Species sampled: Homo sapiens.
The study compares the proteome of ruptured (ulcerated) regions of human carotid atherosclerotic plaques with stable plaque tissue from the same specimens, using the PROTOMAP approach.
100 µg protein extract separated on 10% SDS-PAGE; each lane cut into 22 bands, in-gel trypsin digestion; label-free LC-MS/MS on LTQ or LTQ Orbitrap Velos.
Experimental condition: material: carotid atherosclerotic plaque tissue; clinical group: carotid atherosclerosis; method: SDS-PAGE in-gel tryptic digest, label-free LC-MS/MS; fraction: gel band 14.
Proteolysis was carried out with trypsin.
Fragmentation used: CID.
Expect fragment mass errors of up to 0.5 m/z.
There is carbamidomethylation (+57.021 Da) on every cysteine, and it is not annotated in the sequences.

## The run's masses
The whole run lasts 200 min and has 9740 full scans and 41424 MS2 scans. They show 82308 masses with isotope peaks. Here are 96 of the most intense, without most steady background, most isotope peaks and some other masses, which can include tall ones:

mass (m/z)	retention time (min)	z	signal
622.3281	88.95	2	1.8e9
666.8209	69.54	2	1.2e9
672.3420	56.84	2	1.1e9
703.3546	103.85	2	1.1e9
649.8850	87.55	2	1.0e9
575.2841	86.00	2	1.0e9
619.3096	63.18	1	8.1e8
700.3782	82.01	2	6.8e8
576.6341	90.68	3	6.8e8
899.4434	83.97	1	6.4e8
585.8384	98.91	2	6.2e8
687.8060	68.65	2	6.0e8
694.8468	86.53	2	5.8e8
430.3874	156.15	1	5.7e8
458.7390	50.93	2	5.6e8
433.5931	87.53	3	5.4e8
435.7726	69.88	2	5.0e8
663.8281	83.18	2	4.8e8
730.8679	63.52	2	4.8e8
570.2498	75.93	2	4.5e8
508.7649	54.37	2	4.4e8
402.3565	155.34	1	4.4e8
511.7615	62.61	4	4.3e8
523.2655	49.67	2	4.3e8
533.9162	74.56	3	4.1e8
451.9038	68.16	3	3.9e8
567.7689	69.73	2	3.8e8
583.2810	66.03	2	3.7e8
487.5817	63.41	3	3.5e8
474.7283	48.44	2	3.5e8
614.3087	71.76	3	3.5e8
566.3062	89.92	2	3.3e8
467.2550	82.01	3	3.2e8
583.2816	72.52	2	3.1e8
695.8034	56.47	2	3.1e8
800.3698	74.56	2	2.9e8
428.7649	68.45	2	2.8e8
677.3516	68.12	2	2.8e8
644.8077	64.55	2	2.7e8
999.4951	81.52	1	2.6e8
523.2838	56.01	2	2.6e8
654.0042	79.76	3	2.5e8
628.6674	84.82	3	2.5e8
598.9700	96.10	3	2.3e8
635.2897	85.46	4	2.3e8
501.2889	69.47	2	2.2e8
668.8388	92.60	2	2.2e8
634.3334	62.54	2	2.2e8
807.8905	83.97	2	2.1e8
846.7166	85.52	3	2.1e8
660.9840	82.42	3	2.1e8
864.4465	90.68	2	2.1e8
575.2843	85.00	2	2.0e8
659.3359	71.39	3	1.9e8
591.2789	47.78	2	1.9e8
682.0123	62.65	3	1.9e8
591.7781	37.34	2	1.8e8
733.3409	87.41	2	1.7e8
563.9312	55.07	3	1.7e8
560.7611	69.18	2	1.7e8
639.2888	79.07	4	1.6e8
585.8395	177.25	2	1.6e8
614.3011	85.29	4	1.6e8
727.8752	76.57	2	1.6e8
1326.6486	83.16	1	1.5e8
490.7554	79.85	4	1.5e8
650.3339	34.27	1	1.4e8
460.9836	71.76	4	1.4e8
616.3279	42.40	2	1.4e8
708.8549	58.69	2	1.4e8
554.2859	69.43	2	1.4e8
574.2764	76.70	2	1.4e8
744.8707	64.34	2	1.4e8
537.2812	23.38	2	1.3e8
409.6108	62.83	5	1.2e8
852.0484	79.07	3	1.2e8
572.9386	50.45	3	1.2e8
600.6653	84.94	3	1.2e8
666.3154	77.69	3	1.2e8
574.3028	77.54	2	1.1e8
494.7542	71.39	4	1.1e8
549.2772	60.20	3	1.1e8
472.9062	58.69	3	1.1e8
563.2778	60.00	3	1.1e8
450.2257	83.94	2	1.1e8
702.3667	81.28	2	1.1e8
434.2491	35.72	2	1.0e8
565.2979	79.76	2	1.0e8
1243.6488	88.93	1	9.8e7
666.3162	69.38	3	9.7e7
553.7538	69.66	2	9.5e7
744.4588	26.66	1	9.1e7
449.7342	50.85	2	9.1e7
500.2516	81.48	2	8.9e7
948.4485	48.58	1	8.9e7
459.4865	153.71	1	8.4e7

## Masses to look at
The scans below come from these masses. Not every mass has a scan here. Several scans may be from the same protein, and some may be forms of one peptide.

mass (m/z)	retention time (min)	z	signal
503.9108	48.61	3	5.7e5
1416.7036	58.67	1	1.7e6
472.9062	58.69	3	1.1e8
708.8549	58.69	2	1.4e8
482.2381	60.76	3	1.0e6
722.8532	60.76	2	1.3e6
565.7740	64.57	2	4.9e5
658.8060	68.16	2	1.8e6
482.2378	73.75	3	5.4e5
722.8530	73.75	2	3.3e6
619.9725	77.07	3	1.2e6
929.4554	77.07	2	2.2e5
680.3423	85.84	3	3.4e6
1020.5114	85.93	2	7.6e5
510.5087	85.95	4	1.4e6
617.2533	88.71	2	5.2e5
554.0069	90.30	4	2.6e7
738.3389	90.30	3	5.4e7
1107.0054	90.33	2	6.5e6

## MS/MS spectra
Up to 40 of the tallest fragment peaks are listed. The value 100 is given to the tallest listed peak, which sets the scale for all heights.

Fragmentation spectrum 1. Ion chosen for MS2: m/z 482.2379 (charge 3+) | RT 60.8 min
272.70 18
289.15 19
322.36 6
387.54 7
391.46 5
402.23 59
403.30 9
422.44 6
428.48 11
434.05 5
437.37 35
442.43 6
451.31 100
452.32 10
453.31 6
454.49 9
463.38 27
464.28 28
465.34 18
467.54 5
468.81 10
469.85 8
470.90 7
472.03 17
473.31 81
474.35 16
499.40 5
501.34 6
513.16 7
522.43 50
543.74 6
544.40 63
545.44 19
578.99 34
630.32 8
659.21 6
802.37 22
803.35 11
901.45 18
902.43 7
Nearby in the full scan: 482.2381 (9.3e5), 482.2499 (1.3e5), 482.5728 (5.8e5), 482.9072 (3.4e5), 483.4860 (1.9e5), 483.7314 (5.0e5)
Matched peaks: y(2) +NR = 289.15, y(3) +L = 402.23, y(4) +A = 473.31, y(5) +A = 544.40, y(5)²⁺ = 272.70, y(6)²⁺ +V = 322.36, b(5) = 501.34, b(6) +E = 630.32, b(8) +GD = 802.37, b(9) +V = 901.45, b(9)²⁺ = 451.31, b(11)²⁺ +AA = 522.43, b(12)²⁺ +L = 578.99, y(10)-H2O²⁺ = 499.40, b(9)-H2O²⁺ = 442.43, y(3)+i = 403.30, y(4)+i = 474.35, y(5)+i = 545.44, b(8)+i = 803.35, b(9)+i = 902.43
Call: KAS[Formyl]DAEGDVAALNR
Confidence: low
Also possible: [Formyl]-KASDAEGDVAALNR (low); K[Formyl]ASDAEGDVAALNR (very low)
Same sequence; the site is what is uncertain.
From: Isoform 2 of Tropomyosin alpha-4 chain (TPM4, P67936-2)

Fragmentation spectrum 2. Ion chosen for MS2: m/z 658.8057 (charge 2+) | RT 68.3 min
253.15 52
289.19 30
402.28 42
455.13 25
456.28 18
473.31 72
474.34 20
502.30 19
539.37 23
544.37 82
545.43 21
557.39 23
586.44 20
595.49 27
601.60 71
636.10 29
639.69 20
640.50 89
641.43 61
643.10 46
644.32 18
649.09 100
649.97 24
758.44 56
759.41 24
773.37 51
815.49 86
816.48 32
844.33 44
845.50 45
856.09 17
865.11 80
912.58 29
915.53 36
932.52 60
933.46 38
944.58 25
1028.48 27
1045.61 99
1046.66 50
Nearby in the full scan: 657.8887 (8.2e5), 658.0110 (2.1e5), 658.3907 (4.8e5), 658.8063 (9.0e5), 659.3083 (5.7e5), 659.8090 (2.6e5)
Matched peaks: y(2) +NR = 289.19, y(3) +L = 402.28, y(4) +A = 473.31, y(5) +A = 544.37, y(7) +DV = 758.44, y(8) +G = 815.49, y(9) +E = 944.58, b(5) = 502.30, b(8) +GDV = 773.37, b(9) +A = 844.33, b(10) +A = 915.53, b(11) +L = 1028.48, y(4)+i = 474.34, y(5)+i = 545.43, y(7)+i = 759.41, y(8)+i = 816.48
Call: [Formyl]-ASDAEGDVAALNR
Confidence: low
Also possible: AS[Formyl]DAEGDVAALNR (very low)
Same sequence; the site is what is uncertain.
From: Isoform 2 of Tropomyosin alpha-4 chain (TPM4, P67936-2), if the peptide is right

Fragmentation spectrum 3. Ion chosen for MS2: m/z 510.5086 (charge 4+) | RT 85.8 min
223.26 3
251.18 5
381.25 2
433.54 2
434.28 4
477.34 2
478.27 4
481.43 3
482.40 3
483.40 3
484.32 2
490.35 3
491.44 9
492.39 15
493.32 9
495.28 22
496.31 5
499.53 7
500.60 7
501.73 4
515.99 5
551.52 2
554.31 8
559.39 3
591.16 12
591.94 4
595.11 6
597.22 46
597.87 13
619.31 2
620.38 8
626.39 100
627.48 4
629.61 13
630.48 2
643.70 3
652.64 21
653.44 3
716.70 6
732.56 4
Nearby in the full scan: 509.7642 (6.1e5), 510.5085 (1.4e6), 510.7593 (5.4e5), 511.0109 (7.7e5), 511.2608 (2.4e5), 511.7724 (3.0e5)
Matched peaks: y(4) = 490.35, y(5) +E = 619.31, y(6) +L = 732.56, y(9)²⁺ +QEK = 559.39, y(10)²⁺ +A = 595.11, y(11)²⁺ +D = 652.64, y(12)²⁺ +K = 716.70, y(14)³⁺ +DL = 554.31, y(15)³⁺ +E = 597.22, y(16)³⁺ +S = 626.39, b(2) +YS = 251.18, b(4) +ED = 495.28, a(2) = 223.26, b(4)+i = 496.31
Call: YSEDLKDAQEKLELTEK
Confidence: high
From: Isoform 2 of Tropomyosin alpha-4 chain (TPM4, P67936-2)

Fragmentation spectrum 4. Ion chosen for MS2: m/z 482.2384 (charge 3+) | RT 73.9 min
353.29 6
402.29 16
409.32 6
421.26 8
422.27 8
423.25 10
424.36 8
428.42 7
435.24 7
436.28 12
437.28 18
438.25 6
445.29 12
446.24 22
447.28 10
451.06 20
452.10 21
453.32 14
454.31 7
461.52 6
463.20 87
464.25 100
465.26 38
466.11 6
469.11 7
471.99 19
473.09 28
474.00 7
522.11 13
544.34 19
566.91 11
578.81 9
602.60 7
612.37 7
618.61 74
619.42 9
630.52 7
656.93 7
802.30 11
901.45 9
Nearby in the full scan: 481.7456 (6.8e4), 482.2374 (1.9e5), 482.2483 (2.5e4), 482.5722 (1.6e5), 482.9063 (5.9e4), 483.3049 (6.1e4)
Matched peaks: y(3) +LNR = 402.29, y(5) +AA = 544.34, y(9)²⁺ = 473.09, b(8) = 802.30, b(9) +V = 901.45, b(11)²⁺ +AA = 522.11, b(12)²⁺ +L = 578.81, b(6)-H2O = 612.37
Call: KAS[Formyl]DAEGDVAALNR
Confidence: very low
Also possible: [Formyl]-KASDAEGDVAALNR (very low)
Same sequence; the site is what is uncertain.
From: Isoform 2 of Tropomyosin alpha-4 chain (TPM4, P67936-2), if the peptide is right

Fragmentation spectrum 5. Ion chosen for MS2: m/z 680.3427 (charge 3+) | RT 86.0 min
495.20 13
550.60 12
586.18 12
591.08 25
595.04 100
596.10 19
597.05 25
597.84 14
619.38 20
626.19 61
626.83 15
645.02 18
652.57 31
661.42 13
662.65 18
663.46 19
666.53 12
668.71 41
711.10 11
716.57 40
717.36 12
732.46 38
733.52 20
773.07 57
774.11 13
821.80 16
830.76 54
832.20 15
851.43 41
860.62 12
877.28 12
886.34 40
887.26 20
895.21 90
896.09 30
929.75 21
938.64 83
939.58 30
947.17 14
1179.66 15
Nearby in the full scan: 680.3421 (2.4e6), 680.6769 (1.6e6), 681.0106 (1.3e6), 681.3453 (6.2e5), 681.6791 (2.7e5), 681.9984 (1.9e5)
Same neutral mass as scan 3, in a different charge state and at about the same time. The peaks in common include scan 3's b(4), y(5), y(6), y(10)²⁺, y(11)²⁺, y(12)²⁺ and y(16)³⁺.
Matched peaks: y(5) = 619.38, y(6) +L = 732.46, y(7) +K = 860.62, y(10)²⁺ +AQE = 595.04, y(11)²⁺ +D = 652.57, y(12)²⁺ +K = 716.57, y(13)²⁺ +L = 773.07, y(14)²⁺ +D = 830.76, y(15)²⁺ +E = 895.21, y(16)²⁺ +S = 938.64, y(16)³⁺ = 626.19, b(4) = 495.20, b(7) +LKD = 851.43, b(10) +AQE = 1179.66, b(12)²⁺ +KL = 711.10, b(14)²⁺ +EL = 832.20, b(16)²⁺ +TE = 947.17, y(16)-H2O²⁺ = 929.75, y(6)+i = 733.52
Call: YSEDLKDAQEKLELTEK
Confidence: high
From: Isoform 2 of Tropomyosin alpha-4 chain (TPM4, P67936-2)

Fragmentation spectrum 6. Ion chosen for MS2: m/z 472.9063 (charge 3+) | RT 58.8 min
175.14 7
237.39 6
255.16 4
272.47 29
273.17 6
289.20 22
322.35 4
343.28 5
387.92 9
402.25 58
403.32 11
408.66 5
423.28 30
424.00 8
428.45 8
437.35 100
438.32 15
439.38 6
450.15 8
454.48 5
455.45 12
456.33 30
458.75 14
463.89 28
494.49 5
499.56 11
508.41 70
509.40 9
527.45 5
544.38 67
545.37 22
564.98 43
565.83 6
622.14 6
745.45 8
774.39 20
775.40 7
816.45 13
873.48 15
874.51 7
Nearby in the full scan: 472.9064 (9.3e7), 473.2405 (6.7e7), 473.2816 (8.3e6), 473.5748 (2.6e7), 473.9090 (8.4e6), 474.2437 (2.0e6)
Matched peaks: y(1) +R = 175.14, y(2) +N = 289.20, y(5) +AAL = 544.38, y(6)²⁺ +V = 322.35, b(8) = 774.39, b(8)²⁺ = 387.92, b(9) +V = 873.48, b(9)²⁺ = 437.35, b(12)²⁺ +AAL = 564.98, b(13)²⁺ +N = 622.14, b(9)-H2O²⁺ = 428.45, y(3) or b(4) = 402.25, y(4)-NH3 or b(5)-NH3 = 456.33, b(10)-H2O²⁺ or y(9)-H2O²⁺ = 463.89, b(11)²⁺ or y(10)²⁺ = 508.41, y(5)+i = 545.37, b(8)+i = 775.40, b(9)+i = 874.51
Call: KASDAEGDVAALNR
Confidence: high
From: Isoform 2 of Tropomyosin alpha-4 chain (TPM4, P67936-2)

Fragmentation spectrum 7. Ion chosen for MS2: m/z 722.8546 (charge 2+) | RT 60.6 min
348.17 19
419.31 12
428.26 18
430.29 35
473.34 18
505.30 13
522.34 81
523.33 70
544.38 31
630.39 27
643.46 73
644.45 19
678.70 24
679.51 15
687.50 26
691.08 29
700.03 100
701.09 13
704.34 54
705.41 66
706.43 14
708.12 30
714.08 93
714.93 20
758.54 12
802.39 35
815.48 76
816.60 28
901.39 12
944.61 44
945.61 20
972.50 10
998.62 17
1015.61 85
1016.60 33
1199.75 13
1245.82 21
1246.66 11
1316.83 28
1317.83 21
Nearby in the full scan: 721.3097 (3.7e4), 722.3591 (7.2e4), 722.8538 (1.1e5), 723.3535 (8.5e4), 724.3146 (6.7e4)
Compared with scan 6, the neutral mass is about 28.00 Da heavier. The peaks in common include that scan's y(5). Moved by the same mass: that scan's b(8) to 802.39, b(9) to 901.39.
Matched peaks: y(5) = 544.38, y(6) +V = 643.46, y(7) +D = 758.54, y(8) +G = 815.48, y(9) +E = 944.61, y(10) +A = 1015.61, y(12) +S[Formyl]D = 1245.82, y(13) +A = 1316.83, b(4) = 430.29, b(6) +AE = 630.39, b(7) +G = 687.50, b(8) +D = 802.39, b(9) +V = 901.39, b(10) +A = 972.50, b(11)²⁺ +A = 522.34, y(10)-NH3 = 998.62, y(4) or a(5) = 473.34, p-H2O²⁺ = 714.08, y(6)+i = 644.45, y(8)+i = 816.60, y(9)+i = 945.61, y(10)+i = 1016.60, y(12)+i = 1246.66, y(13)+i = 1317.83
Call: KAS[Formyl]DAEGDVAALNR
Confidence: medium
Also possible: [Formyl]-KASDAEGDVAALNR (very low)
Same sequence; the site is what is uncertain.
From: Isoform 2 of Tropomyosin alpha-4 chain (TPM4, P67936-2)

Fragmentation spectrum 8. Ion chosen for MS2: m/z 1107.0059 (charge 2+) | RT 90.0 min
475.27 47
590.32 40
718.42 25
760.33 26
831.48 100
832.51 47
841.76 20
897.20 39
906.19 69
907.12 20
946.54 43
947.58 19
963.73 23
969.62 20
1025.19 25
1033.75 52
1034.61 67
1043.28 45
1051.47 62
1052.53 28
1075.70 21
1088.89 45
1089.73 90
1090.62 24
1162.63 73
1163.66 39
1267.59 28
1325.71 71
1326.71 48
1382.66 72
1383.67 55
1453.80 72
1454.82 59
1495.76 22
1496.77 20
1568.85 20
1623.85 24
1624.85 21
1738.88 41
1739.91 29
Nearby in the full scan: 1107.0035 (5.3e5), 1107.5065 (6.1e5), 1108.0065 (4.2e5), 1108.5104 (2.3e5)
Matched peaks: y(4) = 475.27, y(5) +D = 590.32, y(6) +K = 718.42, y(7) +L = 831.48, y(8) +D = 946.54, y(9) +E = 1075.70, y(10) +S = 1162.63, y(11) +Y = 1325.71, y(12) +K = 1453.80, y(13) +D = 1568.85, y(14)²⁺ +L = 841.76, y(15)²⁺ +E = 906.19, y(16)²⁺ +D = 963.73, b(7) = 760.33, b(9) +KY = 1051.47, b(11) +SE = 1267.59, b(12) +D = 1382.66, b(13) +L = 1495.76, b(14) +K = 1623.85, b(15) +D = 1738.88, b(17)²⁺ +AQ = 969.62, b(18)-H2O²⁺ = 1025.19, y(7)+i = 832.51, y(8)+i = 947.58, b(9)+i = 1052.53, y(10)+i = 1163.66, y(11)+i = 1326.71, b(12)+i = 1383.67, y(12)+i = 1454.82, b(13)+i = 1496.77, b(14)+i = 1624.85, b(15)+i = 1739.91
Call: GTEDELDKYSEDLKDAQEK
Confidence: high
From: Isoform 2 of Tropomyosin alpha-4 chain (TPM4, P67936-2)

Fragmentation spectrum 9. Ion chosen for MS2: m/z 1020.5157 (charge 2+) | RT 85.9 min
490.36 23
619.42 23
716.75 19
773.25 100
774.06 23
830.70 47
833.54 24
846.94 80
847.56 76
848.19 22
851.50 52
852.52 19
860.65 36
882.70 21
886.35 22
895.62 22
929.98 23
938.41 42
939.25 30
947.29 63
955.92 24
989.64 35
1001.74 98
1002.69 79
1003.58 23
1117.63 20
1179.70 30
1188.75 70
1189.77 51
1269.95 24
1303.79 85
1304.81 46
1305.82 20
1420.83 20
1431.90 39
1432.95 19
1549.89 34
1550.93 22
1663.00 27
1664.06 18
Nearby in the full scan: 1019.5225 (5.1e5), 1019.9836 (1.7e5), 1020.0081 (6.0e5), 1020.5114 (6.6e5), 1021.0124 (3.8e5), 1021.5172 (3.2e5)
Matched peaks: y(4) = 490.36, y(5) +E = 619.42, y(7) +KL = 860.65, y(8) +E = 989.64, y(9) +Q = 1117.63, y(10) +A = 1188.75, y(11) +D = 1303.79, y(12) +K = 1431.90, y(12)²⁺ = 716.75, y(13)²⁺ +L = 773.25, y(14)²⁺ +D = 830.70, b(7) = 851.50, b(10) +AQE = 1179.70, b(12) +KL = 1420.83, b(13) +E = 1549.89, b(14) +L = 1663.00, b(15)²⁺ +T = 882.70, b(16)²⁺ +E = 947.29, b(7)-H2O = 833.54, b(7)+i = 852.52, y(10)+i = 1189.77, y(11)+i = 1304.81, y(12)+i = 1432.95, b(13)+i = 1550.93, b(14)+i = 1664.06
Call: YSEDLKDAQEKLELTEK as its M+1 isotope
Confidence: high
From: Isoform 2 of Tropomyosin alpha-4 chain (TPM4, P67936-2)

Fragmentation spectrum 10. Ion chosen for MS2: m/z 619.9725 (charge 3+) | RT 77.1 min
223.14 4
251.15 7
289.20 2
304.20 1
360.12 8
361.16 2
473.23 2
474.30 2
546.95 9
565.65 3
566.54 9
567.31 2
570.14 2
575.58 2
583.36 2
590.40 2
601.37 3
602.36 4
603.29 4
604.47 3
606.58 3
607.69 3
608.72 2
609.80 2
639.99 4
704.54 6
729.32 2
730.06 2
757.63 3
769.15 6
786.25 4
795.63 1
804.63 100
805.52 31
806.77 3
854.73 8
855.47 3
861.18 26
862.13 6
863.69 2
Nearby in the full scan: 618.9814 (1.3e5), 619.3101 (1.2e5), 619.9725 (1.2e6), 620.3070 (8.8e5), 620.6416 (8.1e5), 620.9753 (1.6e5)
Matched peaks: y(10)²⁺ = 639.99, y(11)²⁺ +E = 704.54, y(12)²⁺ +E = 769.15, y(13)²⁺ +A = 804.63, y(14)²⁺ +I = 861.18, b(2) +HI = 251.15, b(12)²⁺ = 757.63, a(2) = 223.14, y(8)²⁺ or b(9)²⁺ = 546.95
Call: HIAEEADRK[Acetyl]YEEVAR
Confidence: fairly high
From: Isoform 2 of Tropomyosin alpha-4 chain (TPM4, P67936-2) (or a close relative)

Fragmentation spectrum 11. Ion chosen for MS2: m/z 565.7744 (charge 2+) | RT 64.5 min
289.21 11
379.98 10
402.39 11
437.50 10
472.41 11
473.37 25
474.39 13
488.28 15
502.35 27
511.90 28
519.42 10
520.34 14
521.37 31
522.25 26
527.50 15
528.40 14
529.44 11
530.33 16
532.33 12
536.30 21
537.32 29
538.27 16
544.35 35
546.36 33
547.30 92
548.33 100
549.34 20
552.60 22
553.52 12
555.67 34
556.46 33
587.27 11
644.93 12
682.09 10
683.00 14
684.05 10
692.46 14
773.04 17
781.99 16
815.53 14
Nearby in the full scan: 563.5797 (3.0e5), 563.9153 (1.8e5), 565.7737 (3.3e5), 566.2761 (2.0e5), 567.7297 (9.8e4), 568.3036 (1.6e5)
Against scan 6, the neutral mass is about 286.16 Da lighter. Recurring here: scan 6's y(2) and y(5). Moved by the same mass: scan 6's b(8) to 488.28 (b(5) here), b(9) to 587.27 (b(6) here).
Matched peaks: y(2) +NR = 289.21, y(3) +L = 402.39, y(4) +A = 473.37, y(5) +A = 544.35, y(7)²⁺ +DV = 379.98, y(8) +G = 815.53, b(5) = 488.28, b(6) +V = 587.27
Call: DAEGDVAALNR
Confidence: high
From: Isoform 2 of Tropomyosin alpha-4 chain (TPM4, P67936-2)

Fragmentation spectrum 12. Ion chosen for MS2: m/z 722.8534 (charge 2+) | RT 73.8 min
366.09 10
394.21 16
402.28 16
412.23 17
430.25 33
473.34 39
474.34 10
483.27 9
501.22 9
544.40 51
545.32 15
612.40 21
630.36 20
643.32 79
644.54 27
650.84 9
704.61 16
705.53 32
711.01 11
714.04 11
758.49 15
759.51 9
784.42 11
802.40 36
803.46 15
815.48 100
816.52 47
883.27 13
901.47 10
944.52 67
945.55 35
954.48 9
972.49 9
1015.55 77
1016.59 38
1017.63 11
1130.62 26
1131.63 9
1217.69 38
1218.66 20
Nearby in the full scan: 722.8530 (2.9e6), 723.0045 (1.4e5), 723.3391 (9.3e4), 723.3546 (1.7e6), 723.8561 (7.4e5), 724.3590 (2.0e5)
Against scan 6, the neutral mass is about 28.00 Da heavier. Shared peaks include scan 6's y(5). Moved by the same mass: scan 6's b(8) to 802.40, b(9) to 901.47.
Matched peaks: y(3) +LNR = 402.28, y(4) +A = 473.34, y(5) +A = 544.40, y(6) +V = 643.32, y(7) +D = 758.49, y(8) +G = 815.48, y(9) +E = 944.52, y(10) +A = 1015.55, y(11) +D = 1130.62, y(12) +S = 1217.69, b(4) = 430.25, b(5) +A = 501.22, b(6) +E = 630.36, b(8) +GD = 802.40, b(9) +V = 901.47, b(10) +A = 972.49, b(4)-H2O = 412.23, b(5)-H2O = 483.27, b(6)-H2O = 612.40, b(8)-H2O = 784.42, b(10)-H2O = 954.48, p-H2O²⁺ = 714.04, y(4)+i = 474.34, y(5)+i = 545.32, y(7)+i = 759.51, b(8)+i = 803.46, y(8)+i = 816.52, y(9)+i = 945.55, y(10)+i = 1016.59, y(11)+i = 1131.63, y(12)+i = 1218.66
Call: [Formyl]-KASDAEGDVAALNR
Confidence: fairly high
Also possible: K[Formyl]ASDAEGDVAALNR (very low)
Same sequence; the site is what is uncertain.
From: Isoform 2 of Tropomyosin alpha-4 chain (TPM4, P67936-2)

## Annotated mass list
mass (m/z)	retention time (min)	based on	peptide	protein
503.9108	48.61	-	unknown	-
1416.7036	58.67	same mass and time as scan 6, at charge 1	KASDAEGDVAALNR	TPM4
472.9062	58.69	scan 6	KASDAEGDVAALNR	TPM4
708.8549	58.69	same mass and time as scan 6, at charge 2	KASDAEGDVAALNR	TPM4
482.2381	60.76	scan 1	KAS[Formyl]DAEGDVAALNR (site uncertain)	TPM4
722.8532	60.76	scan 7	KAS[Formyl]DAEGDVAALNR (site uncertain)	TPM4
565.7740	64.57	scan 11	DAEGDVAALNR	TPM4
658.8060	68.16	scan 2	[Formyl]-ASDAEGDVAALNR (uncertain)	TPM4, if the peptide is right
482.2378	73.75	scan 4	KAS[Formyl]DAEGDVAALNR (only a guess)	TPM4, if the peptide is right
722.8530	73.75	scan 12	[Formyl]-KASDAEGDVAALNR (site uncertain)	TPM4
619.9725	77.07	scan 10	HIAEEADRK[Acetyl]YEEVAR	TPM4 (or a close relative)
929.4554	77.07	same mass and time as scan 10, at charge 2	HIAEEADRK[Acetyl]YEEVAR	TPM4 (or a close relative)
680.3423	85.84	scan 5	YSEDLKDAQEKLELTEK	TPM4
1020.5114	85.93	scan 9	YSEDLKDAQEKLELTEK as its M+1 isotope	TPM4
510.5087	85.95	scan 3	YSEDLKDAQEKLELTEK	TPM4
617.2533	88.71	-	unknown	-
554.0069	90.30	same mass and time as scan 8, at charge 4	GTEDELDKYSEDLKDAQEK	TPM4
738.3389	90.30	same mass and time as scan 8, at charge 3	GTEDELDKYSEDLKDAQEK	TPM4
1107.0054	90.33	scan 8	GTEDELDKYSEDLKDAQEK	TPM4

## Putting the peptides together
- Scans 1, 3, 5, 6, 7, 8, 9, 10, 11 and 12: 5 peptides of Isoform 2 of Tropomyosin alpha-4 chain (TPM4, P67936-2). These scans cover residues 52-90 and 153-167 of its 284 residues. 1 of the peptides could also come from a close relative. Scans 2 and 4 may belong here too.